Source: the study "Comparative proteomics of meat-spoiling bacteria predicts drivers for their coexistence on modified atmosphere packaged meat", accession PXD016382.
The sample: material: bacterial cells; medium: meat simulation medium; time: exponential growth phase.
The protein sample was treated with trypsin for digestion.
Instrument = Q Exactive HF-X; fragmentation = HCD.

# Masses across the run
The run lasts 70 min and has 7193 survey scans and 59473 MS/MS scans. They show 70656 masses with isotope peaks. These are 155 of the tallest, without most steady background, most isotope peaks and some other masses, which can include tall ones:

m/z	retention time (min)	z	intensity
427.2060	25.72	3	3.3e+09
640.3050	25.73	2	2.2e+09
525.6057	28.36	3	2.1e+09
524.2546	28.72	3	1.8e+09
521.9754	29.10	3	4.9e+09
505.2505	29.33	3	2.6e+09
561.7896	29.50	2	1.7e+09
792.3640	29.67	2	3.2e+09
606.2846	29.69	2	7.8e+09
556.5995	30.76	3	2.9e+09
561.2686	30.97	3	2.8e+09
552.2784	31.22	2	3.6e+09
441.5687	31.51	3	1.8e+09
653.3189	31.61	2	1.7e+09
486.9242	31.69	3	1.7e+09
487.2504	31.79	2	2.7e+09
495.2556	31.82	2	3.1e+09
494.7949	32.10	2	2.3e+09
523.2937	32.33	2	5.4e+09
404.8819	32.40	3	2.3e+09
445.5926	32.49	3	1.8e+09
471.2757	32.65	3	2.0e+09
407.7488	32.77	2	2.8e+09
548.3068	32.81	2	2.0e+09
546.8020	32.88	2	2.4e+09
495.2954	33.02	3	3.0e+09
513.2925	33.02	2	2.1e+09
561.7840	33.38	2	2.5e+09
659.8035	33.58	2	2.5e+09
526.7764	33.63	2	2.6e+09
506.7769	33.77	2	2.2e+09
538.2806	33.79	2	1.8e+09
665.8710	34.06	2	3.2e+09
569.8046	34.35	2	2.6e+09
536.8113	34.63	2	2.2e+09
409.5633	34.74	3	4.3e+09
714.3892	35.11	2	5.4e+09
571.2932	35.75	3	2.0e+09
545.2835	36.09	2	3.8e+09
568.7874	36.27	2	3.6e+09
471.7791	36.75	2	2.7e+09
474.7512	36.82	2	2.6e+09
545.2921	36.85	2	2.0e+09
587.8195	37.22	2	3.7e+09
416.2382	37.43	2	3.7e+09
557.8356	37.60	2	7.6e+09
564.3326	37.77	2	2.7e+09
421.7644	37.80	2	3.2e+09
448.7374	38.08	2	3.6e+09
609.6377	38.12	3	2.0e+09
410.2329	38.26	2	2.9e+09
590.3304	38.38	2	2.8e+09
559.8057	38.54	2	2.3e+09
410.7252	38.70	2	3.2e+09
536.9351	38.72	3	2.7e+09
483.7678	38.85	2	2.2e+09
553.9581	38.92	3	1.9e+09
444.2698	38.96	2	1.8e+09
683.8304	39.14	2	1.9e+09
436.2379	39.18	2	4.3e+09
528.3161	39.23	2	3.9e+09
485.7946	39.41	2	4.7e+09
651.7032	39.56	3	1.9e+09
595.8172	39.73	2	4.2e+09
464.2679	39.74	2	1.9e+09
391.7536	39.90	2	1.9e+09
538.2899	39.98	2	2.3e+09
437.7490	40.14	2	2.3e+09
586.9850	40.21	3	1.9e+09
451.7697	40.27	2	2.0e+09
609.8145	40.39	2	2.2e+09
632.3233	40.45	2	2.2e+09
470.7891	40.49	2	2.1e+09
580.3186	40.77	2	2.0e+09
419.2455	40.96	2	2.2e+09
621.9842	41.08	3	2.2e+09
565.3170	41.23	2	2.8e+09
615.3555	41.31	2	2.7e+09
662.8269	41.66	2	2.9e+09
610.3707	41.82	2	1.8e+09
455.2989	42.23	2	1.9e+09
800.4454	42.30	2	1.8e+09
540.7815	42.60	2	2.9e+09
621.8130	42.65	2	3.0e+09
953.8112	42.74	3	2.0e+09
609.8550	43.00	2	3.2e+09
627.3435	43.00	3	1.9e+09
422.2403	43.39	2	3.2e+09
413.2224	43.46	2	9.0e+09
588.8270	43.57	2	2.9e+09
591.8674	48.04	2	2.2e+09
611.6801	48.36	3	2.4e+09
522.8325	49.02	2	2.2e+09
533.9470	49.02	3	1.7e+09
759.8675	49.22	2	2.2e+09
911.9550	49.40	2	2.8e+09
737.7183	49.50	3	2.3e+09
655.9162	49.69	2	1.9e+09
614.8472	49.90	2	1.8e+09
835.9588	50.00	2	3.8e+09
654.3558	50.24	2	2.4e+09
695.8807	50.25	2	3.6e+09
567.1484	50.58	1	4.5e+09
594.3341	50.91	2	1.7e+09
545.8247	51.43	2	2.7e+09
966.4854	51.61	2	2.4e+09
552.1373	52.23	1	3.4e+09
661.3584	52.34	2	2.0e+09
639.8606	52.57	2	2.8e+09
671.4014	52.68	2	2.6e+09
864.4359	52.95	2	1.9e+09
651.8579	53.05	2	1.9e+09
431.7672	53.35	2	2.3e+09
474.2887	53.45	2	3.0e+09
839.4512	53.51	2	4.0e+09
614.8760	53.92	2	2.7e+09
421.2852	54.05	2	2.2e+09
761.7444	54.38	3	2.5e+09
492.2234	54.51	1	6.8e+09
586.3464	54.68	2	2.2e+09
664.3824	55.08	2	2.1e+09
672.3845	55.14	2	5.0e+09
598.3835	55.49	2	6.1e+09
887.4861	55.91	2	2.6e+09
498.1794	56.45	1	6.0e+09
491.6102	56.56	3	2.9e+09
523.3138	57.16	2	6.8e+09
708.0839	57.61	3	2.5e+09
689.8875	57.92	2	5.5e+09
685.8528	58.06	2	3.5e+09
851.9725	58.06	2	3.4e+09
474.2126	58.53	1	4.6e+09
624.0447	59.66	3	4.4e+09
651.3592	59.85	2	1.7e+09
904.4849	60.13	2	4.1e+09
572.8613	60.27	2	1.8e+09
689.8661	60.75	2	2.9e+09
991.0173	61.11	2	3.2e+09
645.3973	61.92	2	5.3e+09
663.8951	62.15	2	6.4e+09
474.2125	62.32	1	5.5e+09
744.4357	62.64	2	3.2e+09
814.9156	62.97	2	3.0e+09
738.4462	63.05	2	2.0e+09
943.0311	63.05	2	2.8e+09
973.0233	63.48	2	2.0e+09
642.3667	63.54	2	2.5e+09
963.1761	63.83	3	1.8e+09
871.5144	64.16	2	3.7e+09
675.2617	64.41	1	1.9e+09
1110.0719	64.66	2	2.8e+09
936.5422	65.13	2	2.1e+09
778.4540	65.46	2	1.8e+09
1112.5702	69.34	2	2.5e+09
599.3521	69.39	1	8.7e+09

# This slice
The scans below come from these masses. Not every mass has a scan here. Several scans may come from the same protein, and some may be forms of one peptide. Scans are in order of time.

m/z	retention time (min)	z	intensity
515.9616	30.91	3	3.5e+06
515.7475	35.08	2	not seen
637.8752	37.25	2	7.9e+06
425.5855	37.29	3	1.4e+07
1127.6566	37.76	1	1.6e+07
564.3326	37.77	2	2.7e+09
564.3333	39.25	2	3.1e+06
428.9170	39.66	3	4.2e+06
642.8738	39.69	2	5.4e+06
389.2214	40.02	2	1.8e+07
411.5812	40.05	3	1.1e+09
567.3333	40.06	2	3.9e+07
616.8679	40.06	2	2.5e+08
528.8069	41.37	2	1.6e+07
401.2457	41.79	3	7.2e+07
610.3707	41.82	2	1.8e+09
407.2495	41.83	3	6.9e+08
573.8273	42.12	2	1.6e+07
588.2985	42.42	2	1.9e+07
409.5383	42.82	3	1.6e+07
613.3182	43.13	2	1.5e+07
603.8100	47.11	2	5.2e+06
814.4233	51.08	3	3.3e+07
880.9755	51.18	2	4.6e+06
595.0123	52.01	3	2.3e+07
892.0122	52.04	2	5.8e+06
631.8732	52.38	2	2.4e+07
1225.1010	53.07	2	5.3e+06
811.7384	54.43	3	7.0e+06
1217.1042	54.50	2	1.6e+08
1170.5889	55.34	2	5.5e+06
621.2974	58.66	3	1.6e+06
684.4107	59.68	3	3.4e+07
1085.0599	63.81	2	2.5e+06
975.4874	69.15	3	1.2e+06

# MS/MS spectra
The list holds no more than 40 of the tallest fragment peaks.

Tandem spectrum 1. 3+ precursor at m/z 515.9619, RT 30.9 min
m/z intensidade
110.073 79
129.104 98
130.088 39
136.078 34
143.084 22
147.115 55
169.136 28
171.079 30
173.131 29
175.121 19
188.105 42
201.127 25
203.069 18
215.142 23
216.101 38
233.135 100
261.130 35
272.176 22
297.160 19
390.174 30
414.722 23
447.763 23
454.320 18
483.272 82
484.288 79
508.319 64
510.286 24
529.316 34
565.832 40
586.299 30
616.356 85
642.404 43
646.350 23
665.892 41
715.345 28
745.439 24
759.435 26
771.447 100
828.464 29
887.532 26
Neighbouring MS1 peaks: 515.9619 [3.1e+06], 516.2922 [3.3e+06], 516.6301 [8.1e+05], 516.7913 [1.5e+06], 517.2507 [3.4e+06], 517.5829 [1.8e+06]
Assignment: NTVTN[Deamidated]KKLEEAGIK - confident
Source protein: Arginine deiminase (arcA, A0AAW8RAT9)
Identified fragments:
- 129.104: y1-H2O
- 130.088: y1-NH3
- 147.115: y1
- 188.105: a2
- 216.101: b2
- 297.160: b3-H2O
- 508.319: y9^2+
- 510.286: prec-NH3^3+
- 565.832: y10^2+
- 616.356: y11^2+
- 646.350: y6
- 665.892: y12^2+
- 759.435: y7
- 887.532: y8

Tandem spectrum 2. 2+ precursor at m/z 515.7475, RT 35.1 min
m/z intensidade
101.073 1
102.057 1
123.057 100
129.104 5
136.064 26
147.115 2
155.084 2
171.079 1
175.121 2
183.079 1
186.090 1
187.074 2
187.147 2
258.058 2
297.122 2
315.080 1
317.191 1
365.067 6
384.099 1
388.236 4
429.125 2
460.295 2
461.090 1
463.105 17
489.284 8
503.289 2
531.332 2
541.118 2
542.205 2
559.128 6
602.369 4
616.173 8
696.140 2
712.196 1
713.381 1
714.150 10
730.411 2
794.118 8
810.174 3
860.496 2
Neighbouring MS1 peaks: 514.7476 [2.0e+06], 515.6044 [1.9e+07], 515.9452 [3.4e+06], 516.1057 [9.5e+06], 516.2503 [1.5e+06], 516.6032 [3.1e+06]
Assignment: C[Pyro-carbamidomethyl]GGGNITAAAR - tentative
Source protein: Arginine deiminase (arcA, A0AAW8RAT9), if the peptide is right
Identified fragments:
- 175.121: y1
- 258.058: b3
- 315.080: b4
- 388.236: y4
- 429.125: b5
- 489.284: y5
- 542.205: b6
- 602.369: y6

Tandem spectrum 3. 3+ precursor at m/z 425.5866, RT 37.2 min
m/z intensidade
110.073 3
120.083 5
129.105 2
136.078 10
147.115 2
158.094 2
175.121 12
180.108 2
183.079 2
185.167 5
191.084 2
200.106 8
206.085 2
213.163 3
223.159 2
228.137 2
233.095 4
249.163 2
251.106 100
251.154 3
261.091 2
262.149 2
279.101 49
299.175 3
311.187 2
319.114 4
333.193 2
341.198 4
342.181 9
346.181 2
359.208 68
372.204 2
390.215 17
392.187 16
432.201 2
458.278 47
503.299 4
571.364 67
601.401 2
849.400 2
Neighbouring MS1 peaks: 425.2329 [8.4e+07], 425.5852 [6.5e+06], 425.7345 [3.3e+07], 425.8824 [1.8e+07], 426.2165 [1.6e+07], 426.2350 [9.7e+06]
Assignment: KVMAINSGSLVR - tentative
Source protein: Glycosyltransferase 2-like domain-containing protein (CKN69_00255, A0A7Z8G6Z4), if the peptide is right
Identified fragments:
- 158.094: y1-NH3
- 175.121: y1
- 180.108: b3^2+
- 341.198: b3-H2O
- 342.181: b3-NH3
- 359.208: b3

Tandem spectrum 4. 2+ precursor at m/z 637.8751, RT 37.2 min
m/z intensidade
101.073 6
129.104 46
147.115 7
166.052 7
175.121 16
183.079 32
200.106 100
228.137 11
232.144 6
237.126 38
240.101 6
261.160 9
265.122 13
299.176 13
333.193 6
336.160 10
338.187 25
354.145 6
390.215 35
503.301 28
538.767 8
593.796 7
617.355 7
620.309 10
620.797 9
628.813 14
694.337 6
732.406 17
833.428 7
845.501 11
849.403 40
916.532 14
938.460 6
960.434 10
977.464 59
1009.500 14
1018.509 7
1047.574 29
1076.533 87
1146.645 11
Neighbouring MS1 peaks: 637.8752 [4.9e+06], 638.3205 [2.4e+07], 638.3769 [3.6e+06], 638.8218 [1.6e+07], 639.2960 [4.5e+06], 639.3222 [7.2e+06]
Assignment: KVMAINSGSLVR - fairly confident
Source protein: Glycosyltransferase 2-like domain-containing protein (CKN69_00255, A0A7Z8G6Z4)
Identified fragments:
- 175.121: y1
- 732.406: y7
- 845.501: y8
- 916.532: y9
- 1047.574: y10
- 1146.645: y11

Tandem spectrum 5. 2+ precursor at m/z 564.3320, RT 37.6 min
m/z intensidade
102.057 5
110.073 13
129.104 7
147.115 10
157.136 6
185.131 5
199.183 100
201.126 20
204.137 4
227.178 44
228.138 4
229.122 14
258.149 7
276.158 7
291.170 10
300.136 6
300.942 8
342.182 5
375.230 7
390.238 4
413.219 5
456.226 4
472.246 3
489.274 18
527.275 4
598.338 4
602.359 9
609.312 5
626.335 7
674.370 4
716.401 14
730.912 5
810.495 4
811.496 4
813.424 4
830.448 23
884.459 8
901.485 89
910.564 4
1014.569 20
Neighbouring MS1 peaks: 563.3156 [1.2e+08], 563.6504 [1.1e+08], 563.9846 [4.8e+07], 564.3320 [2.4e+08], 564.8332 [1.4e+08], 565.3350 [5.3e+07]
Assignment: ILANNLNVEK - confident
Source protein: Arginine deiminase (arcA, A0AAW8RAT9)
Identified fragments:
- 102.057: imm. E
- 129.104: y1-H2O
- 147.115: y1
- 157.136: int(LA-CO)
- 185.131: int(LA)
- 199.183: a2
- 201.126: int(VE-CO)
- 227.178: b2
- 228.138: int(NL)
- 229.122: int(VE)
- 258.149: y2-H2O
- 276.158: y2
- 300.136: int(ANN)
- 342.182: int(NNL)
- 375.230: y3
- 413.219: int(LANN)
- 456.226: int(NNLN)
- 472.246: y4-NH3
- 489.274: y4
- 602.359: y5
- 716.401: y6
- 813.424: y7-NH3
- 830.448: y7
- 884.459: y8-NH3
- 901.485: y8
- 1014.569: y9

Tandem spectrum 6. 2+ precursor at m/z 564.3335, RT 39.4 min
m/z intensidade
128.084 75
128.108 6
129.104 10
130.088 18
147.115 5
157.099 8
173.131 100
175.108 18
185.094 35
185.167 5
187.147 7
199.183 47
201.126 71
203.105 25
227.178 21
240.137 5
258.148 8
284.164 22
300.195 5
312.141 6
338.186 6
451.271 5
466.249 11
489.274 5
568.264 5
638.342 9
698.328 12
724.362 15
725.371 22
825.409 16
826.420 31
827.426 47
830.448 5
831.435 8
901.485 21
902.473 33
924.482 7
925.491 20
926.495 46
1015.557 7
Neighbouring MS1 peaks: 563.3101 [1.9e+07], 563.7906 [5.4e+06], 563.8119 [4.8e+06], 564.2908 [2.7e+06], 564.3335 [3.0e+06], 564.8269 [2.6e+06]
Same precursor as scan 5, but 2 min later. Shared peaks include that scan's b2, y1, y4, y7 and y8.
Assignment: ILANNLNVEK - fairly confident
Source protein: Arginine deiminase (arcA, A0AAW8RAT9)
Identified fragments:
- 129.104: y1-H2O
- 130.088: y1-NH3
- 147.115: y1
- 199.183: a2
- 227.178: b2
- 258.148: y2-H2O
- 489.274: y4
- 830.448: y7
- 901.485: y8

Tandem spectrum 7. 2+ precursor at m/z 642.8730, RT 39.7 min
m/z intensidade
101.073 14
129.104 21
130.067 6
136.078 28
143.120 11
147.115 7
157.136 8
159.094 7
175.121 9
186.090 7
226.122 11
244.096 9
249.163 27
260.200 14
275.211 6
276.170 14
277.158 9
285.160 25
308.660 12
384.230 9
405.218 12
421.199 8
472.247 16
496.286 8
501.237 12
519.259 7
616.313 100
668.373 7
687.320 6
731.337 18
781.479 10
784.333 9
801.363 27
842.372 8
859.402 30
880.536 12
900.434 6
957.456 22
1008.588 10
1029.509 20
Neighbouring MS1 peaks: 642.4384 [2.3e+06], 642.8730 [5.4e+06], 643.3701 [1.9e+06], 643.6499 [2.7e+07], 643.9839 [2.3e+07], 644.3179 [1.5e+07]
Assignment: YLQVLTYEKK - confident
Source protein: Glycosyltransferase 2-like domain-containing protein (CKN69_00255, A0A7Z8G6Z4)
Identified fragments:
- 101.073: imm. Q
- 129.104: y1-H2O
- 136.078: imm. Y
- 147.115: y1
- 249.163: a2
- 275.211: y2
- 277.158: b2
- 405.218: b3
- 496.286: y8-NH3^2+
- 668.373: y5
- 1008.588: y8
Likely also present: KADADWNVGIQDPNETR (3+), giving y1 175.121, y2 276.170, b5 501.237, y4 519.259, y5 616.313, b6 687.320, y6 731.337, b7 801.363, y7 859.402, b8 900.434, b9 957.456, y9 1029.509

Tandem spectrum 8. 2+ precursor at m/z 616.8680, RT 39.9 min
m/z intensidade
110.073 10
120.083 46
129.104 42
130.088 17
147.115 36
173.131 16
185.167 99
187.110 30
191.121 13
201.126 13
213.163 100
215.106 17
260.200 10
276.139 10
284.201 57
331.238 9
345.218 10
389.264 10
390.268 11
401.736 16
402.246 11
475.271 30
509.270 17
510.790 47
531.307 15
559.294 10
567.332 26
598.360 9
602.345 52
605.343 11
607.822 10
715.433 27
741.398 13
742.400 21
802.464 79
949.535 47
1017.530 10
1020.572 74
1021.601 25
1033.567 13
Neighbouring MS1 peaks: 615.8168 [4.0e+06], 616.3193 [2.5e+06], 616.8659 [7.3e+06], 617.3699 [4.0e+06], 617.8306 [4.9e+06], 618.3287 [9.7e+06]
Assignment: VLAFSIANNRK - confident
Source protein: Arginine deiminase (arcA, A0AAW8RAT9)
Identified fragments:
- 120.083: imm. F
- 129.104: y1-H2O
- 130.088: y1-NH3
- 147.115: y1
- 173.131: int(SI-CO)
- 185.167: a2
- 201.126: int(SI)
- 213.163: b2
- 284.201: b3
- 401.736: y7^2+
- 475.271: y8^2+
- 510.790: y9^2+
- 531.307: y4
- 567.332: y10^2+
- 602.345: y5
- 715.433: y6
- 802.464: y7
- 949.535: y8
- 1020.572: y9

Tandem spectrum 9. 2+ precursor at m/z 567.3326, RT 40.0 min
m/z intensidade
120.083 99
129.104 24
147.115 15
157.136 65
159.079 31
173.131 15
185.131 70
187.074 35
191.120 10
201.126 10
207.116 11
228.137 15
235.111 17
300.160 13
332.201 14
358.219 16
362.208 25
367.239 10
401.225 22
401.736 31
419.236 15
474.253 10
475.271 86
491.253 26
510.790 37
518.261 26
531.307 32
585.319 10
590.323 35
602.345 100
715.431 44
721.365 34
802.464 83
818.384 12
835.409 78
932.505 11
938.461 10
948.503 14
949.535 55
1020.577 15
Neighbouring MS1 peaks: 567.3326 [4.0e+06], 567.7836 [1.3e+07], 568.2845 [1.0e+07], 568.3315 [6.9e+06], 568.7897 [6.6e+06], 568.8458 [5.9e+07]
Compared with scan 8, this peptide measures about 99.07 Da lighter. The two peak together, so the shorter may have broken off the longer in the ion source. Recurring here: scan 8's y5, y6, y7, y7^2+, y8, y8^2+, y9 and y9^2+. Shifted by that mass: scan 8's b3 to 185.131 (b2 here).
Assignment: LAFSIANNRK - confident
Source protein: Arginine deiminase (arcA, A0AAW8RAT9)
Identified fragments:
- 120.083: imm. F
- 129.104: y1-H2O
- 147.115: y1
- 157.136: a2
- 173.131: int(SI-CO)
- 185.131: b2
- 201.126: int(SI)
- 207.116: int(FS-CO)
- 235.111: int(FS)
- 332.201: b3
- 358.219: y6^2+
- 401.225: b4-H2O
- 401.736: y7^2+
- 419.236: b4
- 475.271: y8^2+
- 510.790: y9^2+
- 531.307: y4
- 585.319: y5-NH3
- 602.345: y5
- 715.431: y6
- 802.464: y7
- 932.505: y8-NH3
- 949.535: y8
- 1020.577: y9

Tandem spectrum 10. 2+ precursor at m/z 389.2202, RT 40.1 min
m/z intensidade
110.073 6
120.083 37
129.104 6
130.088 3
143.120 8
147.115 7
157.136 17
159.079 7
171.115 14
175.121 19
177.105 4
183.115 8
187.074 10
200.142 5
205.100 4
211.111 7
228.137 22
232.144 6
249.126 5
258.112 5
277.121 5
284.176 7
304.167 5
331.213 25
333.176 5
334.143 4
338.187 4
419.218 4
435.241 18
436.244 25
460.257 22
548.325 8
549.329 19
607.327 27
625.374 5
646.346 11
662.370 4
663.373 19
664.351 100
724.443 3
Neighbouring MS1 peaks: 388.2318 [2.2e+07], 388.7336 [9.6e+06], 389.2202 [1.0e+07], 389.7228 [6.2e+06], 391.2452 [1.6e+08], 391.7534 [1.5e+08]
Assignment: IGFEVGR - confident
Source protein: Hydroxyacid dehydrogenase (CKN69_07155, A0A7Z8G4I7)
Identified fragments:
- 120.083: imm. F
- 143.120: a2
- 171.115: b2
- 175.121: y1
- 177.105: int(GF-CO)
- 205.100: int(GF)
- 232.144: y2
- 249.126: int(FE-CO)
- 277.121: int(FE)
- 304.167: y5^2+
- 331.213: y3
- 334.143: int(GFE)
- 460.257: y4
- 607.327: y5
- 664.351: y6

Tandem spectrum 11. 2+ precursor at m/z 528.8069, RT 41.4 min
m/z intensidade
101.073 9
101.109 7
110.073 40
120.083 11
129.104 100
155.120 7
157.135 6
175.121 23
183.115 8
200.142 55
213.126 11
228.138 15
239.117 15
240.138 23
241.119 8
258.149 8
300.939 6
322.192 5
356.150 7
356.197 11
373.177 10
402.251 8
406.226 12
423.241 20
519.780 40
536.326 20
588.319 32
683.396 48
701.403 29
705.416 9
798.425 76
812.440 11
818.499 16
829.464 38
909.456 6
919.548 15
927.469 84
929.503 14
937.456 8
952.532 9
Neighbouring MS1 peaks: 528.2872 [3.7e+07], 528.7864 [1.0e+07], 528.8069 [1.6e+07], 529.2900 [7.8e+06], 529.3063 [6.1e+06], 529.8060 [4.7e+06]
Assignment: HTLFINVGR - fairly confident
Source protein: Hydroxyacid dehydrogenase (CKN69_07155, A0A7Z8G4I7)
Identified fragments:
- 110.073: imm. H
- 120.083: imm. F
- 175.121: y1
- 239.117: b2
- 705.416: y6
- 818.499: y7
- 919.548: y8
Likely also present: KEDFITFR (2+), giving b2 258.149, y2 322.192, b3 373.177, y3 423.241, y4 536.326, y5 683.396, y6 798.425, y7 927.469

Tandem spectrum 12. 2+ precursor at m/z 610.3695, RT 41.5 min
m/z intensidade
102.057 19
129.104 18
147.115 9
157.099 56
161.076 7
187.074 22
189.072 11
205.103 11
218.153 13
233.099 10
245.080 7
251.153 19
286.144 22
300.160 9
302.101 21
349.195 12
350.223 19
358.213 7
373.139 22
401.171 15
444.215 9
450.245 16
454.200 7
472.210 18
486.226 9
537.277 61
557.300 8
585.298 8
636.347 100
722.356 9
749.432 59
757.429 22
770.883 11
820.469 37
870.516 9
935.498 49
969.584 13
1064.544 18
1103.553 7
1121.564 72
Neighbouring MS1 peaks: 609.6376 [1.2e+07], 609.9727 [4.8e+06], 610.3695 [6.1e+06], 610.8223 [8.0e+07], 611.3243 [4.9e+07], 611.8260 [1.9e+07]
Assignment: LHVIPGSELVR - fairly confident
Source protein: Arginine deiminase (arcA, A0AAW8RAT9)
Identified fragments:
- 102.057: imm. E
- 251.153: b2
- 350.223: b3
- 757.429: y7
- 870.516: y8
- 969.584: y9
Likely also present: VGEDAIVSTMAK (2+), giving y1 147.115, b2 157.099, y2 218.153, b3 286.144, y3 349.195, b4 401.171, y4 450.245, b5 472.210, y5 537.277, b6 585.298, y6 636.347, y7 749.432, y8 820.469, y9 935.498, y10 1064.544, y11 1121.564

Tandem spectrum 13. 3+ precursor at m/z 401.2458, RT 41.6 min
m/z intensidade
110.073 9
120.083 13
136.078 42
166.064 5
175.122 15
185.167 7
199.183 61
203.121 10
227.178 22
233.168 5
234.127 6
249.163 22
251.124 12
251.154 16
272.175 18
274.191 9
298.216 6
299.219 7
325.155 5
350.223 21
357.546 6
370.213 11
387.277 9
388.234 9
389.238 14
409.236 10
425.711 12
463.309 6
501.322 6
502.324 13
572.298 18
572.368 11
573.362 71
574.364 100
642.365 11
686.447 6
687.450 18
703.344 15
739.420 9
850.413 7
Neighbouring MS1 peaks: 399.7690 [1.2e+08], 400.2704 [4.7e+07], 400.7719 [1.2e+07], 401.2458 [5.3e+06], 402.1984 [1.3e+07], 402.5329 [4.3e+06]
Compared with scan 12, the neutral mass is about 18.01 Da lighter. The peaks in common include scan 12's b2 and b3. Moved by the same mass: that scan's y7 to 739.420.
Assignment: LHVIPGS[Dehydrated]ELVR - tentative or LHVIPGSE[Dehydrated]LVR - doubtful
Same sequence; the site is what is uncertain.
Source protein: Arginine deiminase (arcA, A0AAW8RAT9)
Identified fragments, taking the likeliest candidate:
- 110.073: imm. H
- 175.122: y1
- 251.154: b2
- 274.191: y2
- 350.223: b3
- 370.213: y7^2+
- 387.277: y3
- 463.309: b4
- 642.365: y6
- 739.420: y7

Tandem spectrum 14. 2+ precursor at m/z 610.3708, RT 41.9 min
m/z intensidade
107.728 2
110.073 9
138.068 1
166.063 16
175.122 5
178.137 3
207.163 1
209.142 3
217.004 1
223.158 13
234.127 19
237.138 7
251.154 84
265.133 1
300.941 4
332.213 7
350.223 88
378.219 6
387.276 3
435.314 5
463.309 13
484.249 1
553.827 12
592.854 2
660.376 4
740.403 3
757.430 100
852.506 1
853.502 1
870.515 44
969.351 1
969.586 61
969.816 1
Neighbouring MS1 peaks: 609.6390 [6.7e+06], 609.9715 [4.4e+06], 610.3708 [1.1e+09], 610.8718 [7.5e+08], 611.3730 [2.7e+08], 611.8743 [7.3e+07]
The same precursor as scan 12 and at about the same time. Recurring here: scan 12's b2, b3, y7, y8 and y9.
Assignment: LHVIPGSELVR - confident
Source protein: Arginine deiminase (arcA, A0AAW8RAT9)
Identified fragments:
- 110.073: imm. H
- 175.122: y1
- 209.142: int(HV-CO)
- 223.158: a2
- 237.138: int(HV)
- 251.154: b2
- 332.213: b3-H2O
- 350.223: b3
- 387.276: y3
- 435.314: a4
- 463.309: b4
- 484.249: int(PGSEL)
- 553.827: y10^2+
- 660.376: y6
- 740.403: y7-NH3
- 757.430: y7
- 852.506: y8-H2O
- 870.515: y8
- 969.586: y9

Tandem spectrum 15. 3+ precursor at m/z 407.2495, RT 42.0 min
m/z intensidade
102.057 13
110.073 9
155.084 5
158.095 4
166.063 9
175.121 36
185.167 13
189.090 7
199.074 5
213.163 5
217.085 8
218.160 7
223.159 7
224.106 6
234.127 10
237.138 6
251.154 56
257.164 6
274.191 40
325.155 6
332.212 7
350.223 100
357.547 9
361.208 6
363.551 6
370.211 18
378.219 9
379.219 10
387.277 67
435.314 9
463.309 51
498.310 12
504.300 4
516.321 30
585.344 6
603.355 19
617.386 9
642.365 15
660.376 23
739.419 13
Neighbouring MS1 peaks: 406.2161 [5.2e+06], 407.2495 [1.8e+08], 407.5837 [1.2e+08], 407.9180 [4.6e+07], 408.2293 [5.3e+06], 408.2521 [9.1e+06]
The same neutral mass as scan 14, in a different charge state and at about the same time. Recurring here: that scan's b2, b3, b4, y1, y3 and y6.
Assignment: LHVIPGSELVR - confident
Source protein: Arginine deiminase (arcA, A0AAW8RAT9)
Identified fragments:
- 102.057: imm. E
- 110.073: imm. H
- 155.084: int(PG)
- 158.095: y1-NH3
- 175.121: y1
- 185.167: int(VI-CO)
- 189.090: int(SE-CO)
- 199.074: int(SE-H2O)
- 213.163: int(VI)
- 217.085: int(SE)
- 223.159: a2
- 237.138: int(HV)
- 251.154: b2
- 257.164: y2-NH3
- 274.191: y2
- 332.212: b3-H2O
- 350.223: b3
- 370.211: y7-H2O^2+
- 379.219: y7^2+
- 387.277: y3
- 435.314: a4
- 463.309: b4
- 498.310: y4-H2O
- 516.321: y4
- 585.344: y5-H2O
- 603.355: y5
- 617.386: b6
- 642.365: y6-H2O
- 660.376: y6
- 739.419: y7-H2O

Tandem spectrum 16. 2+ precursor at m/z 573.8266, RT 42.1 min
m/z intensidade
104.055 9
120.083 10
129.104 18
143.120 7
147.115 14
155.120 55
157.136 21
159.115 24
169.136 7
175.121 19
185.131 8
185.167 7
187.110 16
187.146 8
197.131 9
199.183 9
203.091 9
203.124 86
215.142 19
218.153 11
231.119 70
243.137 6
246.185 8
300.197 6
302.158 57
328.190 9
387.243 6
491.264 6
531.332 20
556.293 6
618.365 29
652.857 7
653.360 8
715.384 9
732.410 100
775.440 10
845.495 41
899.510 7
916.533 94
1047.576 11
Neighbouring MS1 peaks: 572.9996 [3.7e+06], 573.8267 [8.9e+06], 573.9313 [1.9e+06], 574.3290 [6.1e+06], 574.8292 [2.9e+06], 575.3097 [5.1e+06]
Compared with scan 4, this peptide measures about 128.10 Da lighter. Recurring here: scan 4's y1, y7, y8, y9 and y10.
Assignment: VMAINSGSLVR - confident
Source protein: Glycosyltransferase 2-like domain-containing protein (CKN69_00255, A0A7Z8G6Z4)
Identified fragments:
- 104.055: imm. M
- 157.136: int(AI-CO)
- 175.121: y1
- 185.131: int(AI)
- 203.124: a2
- 231.119: b2
- 300.197: int(SLV)
- 302.158: b3
- 531.332: y5
- 618.365: y6
- 715.384: y7-NH3
- 732.410: y7
- 845.495: y8
- 899.510: y9-NH3
- 916.533: y9
- 1047.576: y10

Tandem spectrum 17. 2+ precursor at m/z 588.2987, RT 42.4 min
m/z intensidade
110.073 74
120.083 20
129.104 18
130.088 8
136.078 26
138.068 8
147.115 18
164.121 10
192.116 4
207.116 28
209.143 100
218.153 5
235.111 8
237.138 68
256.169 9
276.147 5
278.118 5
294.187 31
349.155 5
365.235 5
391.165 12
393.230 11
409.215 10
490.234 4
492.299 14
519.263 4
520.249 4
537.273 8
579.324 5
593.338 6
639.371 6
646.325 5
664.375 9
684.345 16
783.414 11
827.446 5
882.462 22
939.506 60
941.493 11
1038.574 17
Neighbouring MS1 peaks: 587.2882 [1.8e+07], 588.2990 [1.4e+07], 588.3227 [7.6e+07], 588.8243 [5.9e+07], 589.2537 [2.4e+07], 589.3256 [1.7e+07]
Assignment: AYNYAFEVAK - confident
Source protein: a variant or close relative of Glycosyltransferase 2-like domain-containing protein (CKN69_00255, A0A7Z8G6Z4)
Identified fragments:
- 120.083: imm. F
- 129.104: y1-H2O
- 130.088: y1-NH3
- 136.078: imm. Y
- 147.115: y1
- 207.116: a2
- 218.153: y2
- 235.111: b2
- 349.155: b3
- 593.338: y5
- 664.375: y6
- 827.446: y7
- 941.493: y8
Likely also present: HVGVVFQDFK (2+), giving b2 237.138, y2 294.187, b4 393.230, y3 409.215, b5 492.299, y4 537.273, b6 639.371, y5 684.345, y6 783.414, b8 882.462, y8 939.506, y9 1038.574

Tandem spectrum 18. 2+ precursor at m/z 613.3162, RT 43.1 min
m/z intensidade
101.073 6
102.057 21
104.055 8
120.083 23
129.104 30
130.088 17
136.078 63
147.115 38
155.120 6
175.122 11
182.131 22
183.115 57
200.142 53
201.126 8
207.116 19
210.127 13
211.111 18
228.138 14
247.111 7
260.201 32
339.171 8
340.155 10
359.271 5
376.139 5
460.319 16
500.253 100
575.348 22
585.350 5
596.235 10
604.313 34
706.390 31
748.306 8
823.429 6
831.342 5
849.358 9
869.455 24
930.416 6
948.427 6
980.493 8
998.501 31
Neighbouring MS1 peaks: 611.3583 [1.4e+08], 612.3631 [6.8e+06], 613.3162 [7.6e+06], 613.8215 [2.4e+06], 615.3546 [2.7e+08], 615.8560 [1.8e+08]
Assignment: QVEYMDTVIK - confident
Source protein: Hydroxyacid dehydrogenase (CKN69_07155, A0A7Z8G4I7)
Identified fragments:
- 101.073: a1
- 102.057: imm. E
- 104.055: imm. M
- 129.104: y1-H2O
- 130.088: y1-NH3
- 136.078: imm. Y
- 147.115: y1
- 183.115: int(TV-H2O)
- 200.142: a2
- 201.126: int(TV)
- 210.127: b2-H2O
- 211.111: b2-NH3
- 228.138: b2
- 260.201: y2
- 339.171: b3-H2O
- 340.155: b3-NH3
- 359.271: y3
- 460.319: y4
- 575.348: y5
- 604.313: prec-H2O^2+
- 706.390: y6
- 748.306: b6-H2O
- 849.358: b7-H2O
- 869.455: y7
- 948.427: b8-H2O
- 980.493: y8-H2O
- 998.501: y8

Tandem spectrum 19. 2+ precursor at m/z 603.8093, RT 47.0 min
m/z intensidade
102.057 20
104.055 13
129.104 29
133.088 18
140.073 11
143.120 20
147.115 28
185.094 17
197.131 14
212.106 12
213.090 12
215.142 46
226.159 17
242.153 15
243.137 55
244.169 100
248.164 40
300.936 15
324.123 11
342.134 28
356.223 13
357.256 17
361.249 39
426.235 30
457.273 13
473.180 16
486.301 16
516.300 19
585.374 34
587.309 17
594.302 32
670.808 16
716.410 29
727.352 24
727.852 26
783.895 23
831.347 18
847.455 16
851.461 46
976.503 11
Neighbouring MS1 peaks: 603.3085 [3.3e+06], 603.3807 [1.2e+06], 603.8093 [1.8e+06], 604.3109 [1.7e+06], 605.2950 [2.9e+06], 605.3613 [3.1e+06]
Assignment: QTEMMVELPK via the M+1 peak - confident
Source protein: Hydroxyacid dehydrogenase (CKN69_07155, A0A7Z8G4I7)
Identified fragments:
- 102.057: imm. E
- 104.055: imm. M
- 129.104: y1-H2O
- 147.115: y1
- 212.106: b2-H2O
- 213.090: b2-NH3
- 226.159: y2-H2O
- 244.169: y2
- 342.134: b3-NH3
- 357.256: y3
- 473.180: b4-NH3
- 486.301: y4
- 585.374: y5
- 594.302: prec-H2O^2+
- 716.410: y6
- 831.347: b7-H2O
- 847.455: y7
- 976.503: y8

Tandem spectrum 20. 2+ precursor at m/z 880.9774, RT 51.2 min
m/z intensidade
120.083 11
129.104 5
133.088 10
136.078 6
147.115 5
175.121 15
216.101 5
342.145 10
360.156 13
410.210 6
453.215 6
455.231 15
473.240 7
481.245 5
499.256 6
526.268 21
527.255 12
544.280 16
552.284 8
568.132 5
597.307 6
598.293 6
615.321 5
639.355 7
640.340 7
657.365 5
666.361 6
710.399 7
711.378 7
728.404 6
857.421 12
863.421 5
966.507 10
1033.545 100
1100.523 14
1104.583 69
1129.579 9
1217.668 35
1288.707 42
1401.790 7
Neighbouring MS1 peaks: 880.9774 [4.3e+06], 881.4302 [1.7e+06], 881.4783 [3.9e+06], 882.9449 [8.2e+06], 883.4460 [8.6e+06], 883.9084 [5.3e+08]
Assignment: GSNTLAIAPGEVVVYDR - confident
Source protein: Arginine deiminase (arcA, A0AAW8RAT9)
Identified fragments:
- 136.078: imm. Y
- 175.121: y1
- 216.101: int(NT)
- 342.145: b4-H2O
- 360.156: b4
- 453.215: y3
- 455.231: b5-H2O
- 473.240: b5
- 526.268: b6-H2O
- 527.255: b6-NH3
- 544.280: b6
- 552.284: y4
- 639.355: b7-H2O
- 640.340: b7-NH3
- 657.365: b7
- 710.399: b8-H2O
- 711.378: b8-NH3
- 728.404: b8
- 1033.545: y9
- 1104.583: y10
- 1217.668: y11
- 1288.707: y12
- 1401.790: y13

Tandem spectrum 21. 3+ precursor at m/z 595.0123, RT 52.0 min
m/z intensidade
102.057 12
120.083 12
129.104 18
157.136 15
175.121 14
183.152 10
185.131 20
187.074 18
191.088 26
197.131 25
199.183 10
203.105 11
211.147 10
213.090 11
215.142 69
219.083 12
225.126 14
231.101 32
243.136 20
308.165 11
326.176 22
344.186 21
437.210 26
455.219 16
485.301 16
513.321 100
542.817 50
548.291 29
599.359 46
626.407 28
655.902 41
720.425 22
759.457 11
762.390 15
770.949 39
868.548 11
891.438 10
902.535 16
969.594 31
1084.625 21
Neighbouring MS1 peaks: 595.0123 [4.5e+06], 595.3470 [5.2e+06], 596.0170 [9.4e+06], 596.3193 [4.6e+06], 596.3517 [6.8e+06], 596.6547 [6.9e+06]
Assignment: ELTELISENKLPQLR - confident
Source protein: Hydroxyacid dehydrogenase (CKN69_07155, A0A7Z8G4I7)
Identified fragments:
- 102.057: a1
- 175.121: y1
- 183.152: int(LP-CO)
- 203.105: int(TE-CO)
- 211.147: int(LP)
- 213.090: int(TE-H2O)
- 215.142: a2
- 225.126: b2-H2O
- 231.101: int(TE)
- 243.136: b2
- 326.176: b3-H2O
- 344.186: b3
- 455.219: b4-H2O
- 513.321: y4
- 542.817: y9^2+
- 599.359: y10^2+
- 626.407: y5
- 655.902: y11^2+
- 720.425: y12^2+
- 770.949: y13^2+
- 868.548: y7
- 1084.625: y9

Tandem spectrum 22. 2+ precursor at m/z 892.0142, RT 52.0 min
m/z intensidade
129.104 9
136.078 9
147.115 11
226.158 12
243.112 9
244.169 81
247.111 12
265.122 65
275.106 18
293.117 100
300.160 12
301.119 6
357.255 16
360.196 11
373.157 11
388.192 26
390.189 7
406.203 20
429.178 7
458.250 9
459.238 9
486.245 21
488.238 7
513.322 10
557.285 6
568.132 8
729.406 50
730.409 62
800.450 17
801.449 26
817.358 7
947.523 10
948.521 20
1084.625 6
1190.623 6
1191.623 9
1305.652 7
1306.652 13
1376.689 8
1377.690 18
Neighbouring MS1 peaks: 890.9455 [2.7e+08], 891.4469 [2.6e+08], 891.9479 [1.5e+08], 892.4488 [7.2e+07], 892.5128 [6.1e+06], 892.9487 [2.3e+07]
Assignment: ELTELISENKLPQLR - tentative
Source protein: Hydroxyacid dehydrogenase (CKN69_07155, A0A7Z8G4I7), if the peptide is right
Identified fragments:
- 513.322: y4
- 1084.625: y9

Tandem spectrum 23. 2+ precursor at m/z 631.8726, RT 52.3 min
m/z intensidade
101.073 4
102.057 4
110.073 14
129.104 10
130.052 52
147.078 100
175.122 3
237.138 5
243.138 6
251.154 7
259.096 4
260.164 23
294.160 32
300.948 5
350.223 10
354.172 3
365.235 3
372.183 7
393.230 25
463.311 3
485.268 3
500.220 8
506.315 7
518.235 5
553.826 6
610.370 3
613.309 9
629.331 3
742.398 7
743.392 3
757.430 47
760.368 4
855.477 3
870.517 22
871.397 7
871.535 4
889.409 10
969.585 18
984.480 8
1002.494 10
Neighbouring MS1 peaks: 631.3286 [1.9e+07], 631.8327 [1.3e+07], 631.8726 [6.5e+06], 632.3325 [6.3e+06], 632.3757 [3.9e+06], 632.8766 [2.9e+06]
Relative to scan 14, this peptide measures about 43.00 Da heavier. Recurring here: scan 14's y1, y7, y8, y9 and y10^2+. Moved by the same mass: scan 14's b2 to 294.160, b3 to 393.230, b4 to 506.315.
Assignment: [Carbamyl]-LHVIPGSELVR - fairly confident
Source protein: Arginine deiminase (arcA, A0AAW8RAT9)
Identified fragments:
- 102.057: imm. E
- 110.073: imm. H
- 129.104: a1
- 175.122: y1
- 294.160: b2
- 350.223: int(HVI)
- 365.235: a3
- 393.230: b3
- 506.315: b4
- 553.826: y10^2+
- 757.430: y7
- 870.517: y8
- 969.585: y9

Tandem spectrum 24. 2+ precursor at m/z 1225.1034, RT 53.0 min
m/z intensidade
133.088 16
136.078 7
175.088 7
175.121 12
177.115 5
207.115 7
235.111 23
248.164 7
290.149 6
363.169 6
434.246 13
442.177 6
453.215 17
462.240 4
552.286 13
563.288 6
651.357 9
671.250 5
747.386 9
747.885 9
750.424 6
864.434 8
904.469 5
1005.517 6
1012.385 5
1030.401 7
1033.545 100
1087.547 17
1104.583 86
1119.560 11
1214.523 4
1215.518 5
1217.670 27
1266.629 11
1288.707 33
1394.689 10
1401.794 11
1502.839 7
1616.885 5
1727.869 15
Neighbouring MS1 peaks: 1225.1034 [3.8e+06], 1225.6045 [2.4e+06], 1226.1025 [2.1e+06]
Compared with scan 20, this peptide measures about 688.25 Da heavier. The peaks in common include that scan's y1, y3, y4, y9, y10, y11, y12 and y13.
Assignment: EQW[Oxidation]NDGSNTLAIAPGEVVVYDR - leaning
Source protein: Arginine deiminase (arcA, A0AAW8RAT9), if the peptide is right
Identified fragments:
- 136.078: imm. Y
- 175.121: y1
- 290.149: y2
- 442.177: b3-H2O
- 453.215: y3
- 552.286: y4
- 651.357: y5
- 671.250: b5-H2O
- 750.424: y6
- 1030.401: b9-H2O
- 1033.545: y9
- 1087.547: y10-NH3
- 1104.583: y10
- 1214.523: b11-H2O
- 1215.518: b11-NH3
- 1217.670: y11
- 1288.707: y12
- 1401.794: y13
- 1502.839: y14
- 1616.885: y15

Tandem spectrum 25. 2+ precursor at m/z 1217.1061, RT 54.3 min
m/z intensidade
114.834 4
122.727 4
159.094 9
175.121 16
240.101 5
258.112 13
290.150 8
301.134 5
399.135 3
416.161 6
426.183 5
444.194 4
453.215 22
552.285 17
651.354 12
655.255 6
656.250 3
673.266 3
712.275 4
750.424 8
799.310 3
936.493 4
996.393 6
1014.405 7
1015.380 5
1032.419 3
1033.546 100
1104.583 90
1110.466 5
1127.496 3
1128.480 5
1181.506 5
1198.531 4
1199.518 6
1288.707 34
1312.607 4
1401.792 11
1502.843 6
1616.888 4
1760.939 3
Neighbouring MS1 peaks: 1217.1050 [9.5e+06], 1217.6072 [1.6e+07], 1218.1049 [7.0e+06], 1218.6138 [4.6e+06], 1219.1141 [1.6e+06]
Relative to scan 20, the neutral mass is about 672.26 Da heavier. Recurring here: scan 20's y1, y3, y4, y9, y10, y12 and y13. Moved by the same mass: that scan's b4 to 1032.419 (b9 here).
Assignment: EQWNDGSNTLAIAPGEVVVYDR - confident
Source protein: Arginine deiminase (arcA, A0AAW8RAT9)
Identified fragments:
- 159.094: imm. W
- 175.121: y1
- 240.101: b2-H2O
- 258.112: b2
- 290.150: y2
- 301.134: int(WN)
- 416.161: int(WND)
- 426.183: b3-H2O
- 444.194: b3
- 453.215: y3
- 552.285: y4
- 651.354: y5
- 655.255: b5-H2O
- 673.266: b5
- 712.275: b6-H2O
- 750.424: y6
- 799.310: b7-H2O
- 936.493: y8
- 1014.405: b9-H2O
- 1015.380: b9-NH3
- 1032.419: b9
- 1033.546: y9
- 1104.583: y10
- 1127.496: b10-H2O
- 1128.480: b10-NH3
- 1198.531: b11-H2O
- 1199.518: b11-NH3
- 1288.707: y12
- 1312.607: b12-NH3
- 1401.792: y13
- 1502.843: y14
- 1616.888: y15
- 1760.939: y17

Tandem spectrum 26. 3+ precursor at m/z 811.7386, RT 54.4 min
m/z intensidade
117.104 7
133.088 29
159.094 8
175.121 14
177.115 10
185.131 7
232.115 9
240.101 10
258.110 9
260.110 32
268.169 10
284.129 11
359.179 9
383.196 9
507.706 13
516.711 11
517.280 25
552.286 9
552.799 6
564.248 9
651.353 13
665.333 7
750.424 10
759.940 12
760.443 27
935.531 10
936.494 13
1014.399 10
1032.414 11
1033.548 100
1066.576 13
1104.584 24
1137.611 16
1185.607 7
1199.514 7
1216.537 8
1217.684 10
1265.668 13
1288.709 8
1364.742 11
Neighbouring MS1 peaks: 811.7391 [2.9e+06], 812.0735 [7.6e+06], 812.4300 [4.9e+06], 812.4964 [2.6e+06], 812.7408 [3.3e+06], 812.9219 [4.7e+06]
Same neutral mass as scan 25, in a different charge state and at about the same time. The peaks in common include scan 25's y1, y4, y5, y6, y8, y9, y10 and y12.
Assignment: EQWNDGSNTLAIAPGEVVVYDR - confident
Source protein: Arginine deiminase (arcA, A0AAW8RAT9)
Identified fragments:
- 159.094: imm. W
- 175.121: y1
- 185.131: int(LA)
- 240.101: b2-H2O
- 258.110: b2
- 284.129: int(PGE)
- 383.196: int(PGEV)
- 517.280: y9^2+
- 552.286: y4
- 552.799: y10^2+
- 651.353: y5
- 750.424: y6
- 936.494: y8
- 1014.399: b9-H2O
- 1032.414: b9
- 1033.548: y9
- 1104.584: y10
- 1199.514: b11-NH3
- 1216.537: b11
- 1288.709: y12
Likely also present: VC[Carbamidomethyl]VQAMTFELAVQK (2+), giving b2 260.110, b3 359.179, y8 935.531, y9 1066.576, y10 1137.611, y11 1265.668, y12 1364.742

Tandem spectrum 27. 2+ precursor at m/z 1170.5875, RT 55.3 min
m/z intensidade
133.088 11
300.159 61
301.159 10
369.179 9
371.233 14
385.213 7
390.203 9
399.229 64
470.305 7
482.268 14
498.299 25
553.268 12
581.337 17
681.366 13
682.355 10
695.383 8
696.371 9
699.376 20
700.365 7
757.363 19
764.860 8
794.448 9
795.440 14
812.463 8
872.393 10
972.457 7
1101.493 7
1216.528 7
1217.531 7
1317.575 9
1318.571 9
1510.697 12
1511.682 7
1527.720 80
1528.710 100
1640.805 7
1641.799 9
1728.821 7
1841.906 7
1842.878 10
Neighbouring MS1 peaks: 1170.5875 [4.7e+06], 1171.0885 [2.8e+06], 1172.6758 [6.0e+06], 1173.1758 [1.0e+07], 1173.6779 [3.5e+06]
Assignment: ADIVVNSLPLTDETNGFYNEK via the M+1 peak - tentative or ADIVVNSLPLTDETN[Deamidated]GFYNEK - tentative
Deamidation and a 13C precursor both add about 1 Da.
Source protein: Hydroxyacid dehydrogenase (CKN69_07155, A0A7Z8G4I7)
Identified fragments, taking the likeliest candidate:
- 300.159: b3
- 371.233: a4
- 390.203: y3
- 399.229: b4
- 470.305: a5
- 498.299: b5
- 553.268: y4
- 681.366: b7-H2O
- 682.355: b7-NH3
- 699.376: b7
- 757.363: y6
- 794.448: b8-H2O
- 795.440: b8-NH3
- 812.463: b8
- 972.457: y8
- 1101.493: y9
- 1216.528: y10
- 1217.531: y10 iso1
- 1317.575: y11
- 1318.571: y11 iso1
- 1510.697: y13-NH3
- 1527.720: y13
- 1528.710: y13 iso1
- 1640.805: y14
- 1641.799: y14 iso1

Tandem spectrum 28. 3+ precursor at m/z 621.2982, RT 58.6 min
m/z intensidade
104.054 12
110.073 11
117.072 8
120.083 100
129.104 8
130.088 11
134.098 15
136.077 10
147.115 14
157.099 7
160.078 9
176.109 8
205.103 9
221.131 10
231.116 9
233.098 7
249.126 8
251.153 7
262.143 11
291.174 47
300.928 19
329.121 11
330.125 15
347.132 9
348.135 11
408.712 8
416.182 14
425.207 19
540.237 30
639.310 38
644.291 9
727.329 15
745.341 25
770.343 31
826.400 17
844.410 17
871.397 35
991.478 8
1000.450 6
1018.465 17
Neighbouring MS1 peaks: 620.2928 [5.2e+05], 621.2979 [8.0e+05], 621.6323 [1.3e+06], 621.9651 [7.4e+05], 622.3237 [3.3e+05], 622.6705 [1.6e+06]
Assignment: FMHLDTVFTMVDYDK - confident
Source protein: Arginine deiminase (arcA, A0AAW8RAT9)
Identified fragments:
- 104.054: imm. M
- 110.073: imm. H
- 120.083: imm. F
- 129.104: y1-H2O
- 130.088: y1-NH3
- 136.077: imm. Y
- 147.115: y1
- 205.103: int(TM-CO)
- 221.131: int(FT-CO)
- 231.116: int(FT-H2O)
- 233.098: int(TM)
- 249.126: int(FT)
- 251.153: int(HL)
- 262.143: y2
- 416.182: b3
- 425.207: y3
- 540.237: y4
- 639.310: y5
- 644.291: b5
- 727.329: b6-H2O
- 745.341: b6
- 770.343: y6
- 826.400: b7-H2O
- 844.410: b7
- 871.397: y7
- 991.478: b8
- 1000.450: y8-H2O
- 1018.465: y8

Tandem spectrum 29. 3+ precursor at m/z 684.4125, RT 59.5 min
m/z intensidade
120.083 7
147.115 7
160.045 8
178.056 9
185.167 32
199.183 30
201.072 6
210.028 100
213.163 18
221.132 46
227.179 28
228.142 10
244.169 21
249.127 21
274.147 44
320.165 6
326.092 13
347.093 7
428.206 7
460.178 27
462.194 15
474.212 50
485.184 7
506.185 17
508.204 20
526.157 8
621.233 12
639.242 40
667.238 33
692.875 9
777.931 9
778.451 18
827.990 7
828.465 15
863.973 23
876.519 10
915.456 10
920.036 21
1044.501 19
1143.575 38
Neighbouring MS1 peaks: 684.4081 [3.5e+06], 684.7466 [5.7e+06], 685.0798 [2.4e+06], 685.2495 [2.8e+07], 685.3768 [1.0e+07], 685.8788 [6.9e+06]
Assignment: IVSPVFADTIRPLVGELPK - fairly confident
Source protein: Glycosyltransferase 2-like domain-containing protein (CKN69_00255, A0A7Z8G6Z4)
Identified fragments:
- 120.083: imm. F
- 147.115: y1
- 185.167: a2
- 213.163: b2
- 244.169: y2
- 778.451: y14^2+
- 827.990: y15^2+
- 876.519: y16^2+
- 920.036: y17^2+

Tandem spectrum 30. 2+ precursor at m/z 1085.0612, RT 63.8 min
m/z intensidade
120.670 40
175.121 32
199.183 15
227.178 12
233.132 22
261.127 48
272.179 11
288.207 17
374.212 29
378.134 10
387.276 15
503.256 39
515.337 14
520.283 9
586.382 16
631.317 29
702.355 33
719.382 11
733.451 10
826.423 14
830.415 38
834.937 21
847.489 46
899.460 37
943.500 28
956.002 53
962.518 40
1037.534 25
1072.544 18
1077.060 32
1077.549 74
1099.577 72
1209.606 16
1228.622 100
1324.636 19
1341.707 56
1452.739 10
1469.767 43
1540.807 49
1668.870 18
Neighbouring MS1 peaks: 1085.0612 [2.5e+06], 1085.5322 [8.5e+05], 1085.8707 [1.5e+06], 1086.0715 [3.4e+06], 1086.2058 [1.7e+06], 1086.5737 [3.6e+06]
Assignment: WLQASSAGVDYLDLDLFQK - tentative or WIQASSAGVDYLDLDLFQK - doubtful or ALADRFPNM[Oxidation]SVATVYNNLR via the M+1 peak - doubtful
Source protein: Hydroxyacid dehydrogenase (CKN69_07155, A0A7Z8G4I7), if the peptide is right
Identified fragments, taking the likeliest candidate:
- 272.179: a2

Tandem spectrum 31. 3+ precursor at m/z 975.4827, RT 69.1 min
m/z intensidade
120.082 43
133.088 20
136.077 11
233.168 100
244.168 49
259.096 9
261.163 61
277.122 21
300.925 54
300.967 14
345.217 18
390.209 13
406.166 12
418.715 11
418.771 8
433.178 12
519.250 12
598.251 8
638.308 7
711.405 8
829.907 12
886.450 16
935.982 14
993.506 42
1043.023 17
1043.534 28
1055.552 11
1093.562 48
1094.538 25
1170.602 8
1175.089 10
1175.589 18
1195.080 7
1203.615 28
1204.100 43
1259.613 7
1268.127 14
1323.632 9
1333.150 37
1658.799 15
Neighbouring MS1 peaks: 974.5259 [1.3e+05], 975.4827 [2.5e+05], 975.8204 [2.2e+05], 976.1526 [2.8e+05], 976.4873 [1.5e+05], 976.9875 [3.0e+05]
Assignment: IFEEGYTVDVINC[Carbamidomethyl]TIDHELSLMTPK - confident
Source protein: Glycosyltransferase 2-like domain-containing protein (CKN69_00255, A0A7Z8G6Z4)
Identified fragments:
- 120.082: imm. F
- 136.077: imm. Y
- 233.168: a2
- 244.168: y2
- 259.096: int(EE)
- 261.163: b2
- 277.122: int(FE)
- 345.217: y3
- 390.209: b3
- 406.166: int(FEE)
- 519.250: b4
- 829.907: y14^2+
- 886.450: y15^2+
- 935.982: y16^2+
- 993.506: y17^2+
- 1043.023: y18^2+
- 1043.534: y18^2+ iso1
- 1055.552: y9
- 1093.562: y19^2+
- 1170.602: y10
- 1175.089: y20^2+
- 1175.589: y20^2+ iso1
- 1195.080: y21-NH3^2+
- 1203.615: y21^2+
- 1259.613: y22-NH3^2+
- 1268.127: y22^2+
- 1323.632: y23-H2O^2+
- 1658.799: y14

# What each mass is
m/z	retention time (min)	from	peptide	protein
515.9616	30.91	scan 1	NTVTN[Deamidated]KKLEEAGIK	arcA
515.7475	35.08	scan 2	C[Pyro-carbamidomethyl]GGGNITAAAR (only a guess)	arcA, if the peptide is right
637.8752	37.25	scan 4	KVMAINSGSLVR	Glycosyltransferase 2-like domain-containing protein (A0A7Z8G6Z4)
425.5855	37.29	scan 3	KVMAINSGSLVR (uncertain)	Glycosyltransferase 2-like domain-containing protein (A0A7Z8G6Z4), if the peptide is right
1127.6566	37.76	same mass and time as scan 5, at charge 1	ILANNLNVEK	arcA
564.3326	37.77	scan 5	ILANNLNVEK	arcA
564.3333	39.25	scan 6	ILANNLNVEK	arcA
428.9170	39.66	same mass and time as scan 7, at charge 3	YLQVLTYEKK	Glycosyltransferase 2-like domain-containing protein (A0A7Z8G6Z4)
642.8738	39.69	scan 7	YLQVLTYEKK	Glycosyltransferase 2-like domain-containing protein (A0A7Z8G6Z4)
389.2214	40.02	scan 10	IGFEVGR	Hydroxyacid dehydrogenase (A0A7Z8G4I7)
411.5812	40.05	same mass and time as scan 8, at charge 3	VLAFSIANNRK	arcA
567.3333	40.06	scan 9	LAFSIANNRK	arcA
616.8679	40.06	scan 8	VLAFSIANNRK	arcA
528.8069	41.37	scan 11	HTLFINVGR	Hydroxyacid dehydrogenase (A0A7Z8G4I7)
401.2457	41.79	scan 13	LHVIPGS[Dehydrated]ELVR (site uncertain)	arcA
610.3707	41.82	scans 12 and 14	LHVIPGSELVR	arcA
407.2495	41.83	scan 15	LHVIPGSELVR	arcA
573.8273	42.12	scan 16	VMAINSGSLVR	Glycosyltransferase 2-like domain-containing protein (A0A7Z8G6Z4)
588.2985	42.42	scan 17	AYNYAFEVAK	a variant or close relative of Glycosyltransferase 2-like domain-containing protein (A0A7Z8G6Z4)
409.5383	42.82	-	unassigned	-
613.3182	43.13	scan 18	QVEYMDTVIK	Hydroxyacid dehydrogenase (A0A7Z8G4I7)
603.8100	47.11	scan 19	QTEMMVELPK via the M+1 peak	Hydroxyacid dehydrogenase (A0A7Z8G4I7)
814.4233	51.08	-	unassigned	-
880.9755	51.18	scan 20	GSNTLAIAPGEVVVYDR	arcA
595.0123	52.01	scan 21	ELTELISENKLPQLR	Hydroxyacid dehydrogenase (A0A7Z8G4I7)
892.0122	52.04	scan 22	ELTELISENKLPQLR (uncertain)	Hydroxyacid dehydrogenase (A0A7Z8G4I7), if the peptide is right
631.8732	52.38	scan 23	[Carbamyl]-LHVIPGSELVR	arcA
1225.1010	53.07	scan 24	EQW[Oxidation]NDGSNTLAIAPGEVVVYDR (uncertain)	arcA, if the peptide is right
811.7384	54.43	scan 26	EQWNDGSNTLAIAPGEVVVYDR	arcA
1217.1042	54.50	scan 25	EQWNDGSNTLAIAPGEVVVYDR	arcA
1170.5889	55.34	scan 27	ADIVVNSLPLTDETNGFYNEK via the M+1 peak (uncertain)	Hydroxyacid dehydrogenase (A0A7Z8G4I7)
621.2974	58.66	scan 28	FMHLDTVFTMVDYDK	arcA
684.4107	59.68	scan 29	IVSPVFADTIRPLVGELPK	Glycosyltransferase 2-like domain-containing protein (A0A7Z8G6Z4)
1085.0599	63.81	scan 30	WLQASSAGVDYLDLDLFQK (only a guess)	Hydroxyacid dehydrogenase (A0A7Z8G4I7), if the peptide is right
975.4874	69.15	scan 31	IFEEGYTVDVINC[Carbamidomethyl]TIDHELSLMTPK	Glycosyltransferase 2-like domain-containing protein (A0A7Z8G6Z4)

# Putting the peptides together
- Scans 1, 5, 6, 8, 9, 12, 13, 14, 15, 20, 23, 25, 26 and 28: 8 peptides of Arginine deiminase (arcA, A0AAW8RAT9). These scans cover residues 260-285, 321-330 and 347-393 of its 412 residues. Scans 2 and 24 may belong here too.
- Scans 4, 7, 16, 17, 29 and 31: 6 peptides of Glycosyltransferase 2-like domain-containing protein (CKN69_00255, A0A7Z8G6Z4) or of its close relatives. Scan 3 may belong here too.
- Scans 10, 11, 18, 19, 21 and 27: 6 peptides of Hydroxyacid dehydrogenase (CKN69_07155, A0A7Z8G4I7). These scans cover residues 50-64, 148-154, 172-212 and 220-228 of its 316 residues. Scans 22 and 30 may belong here too.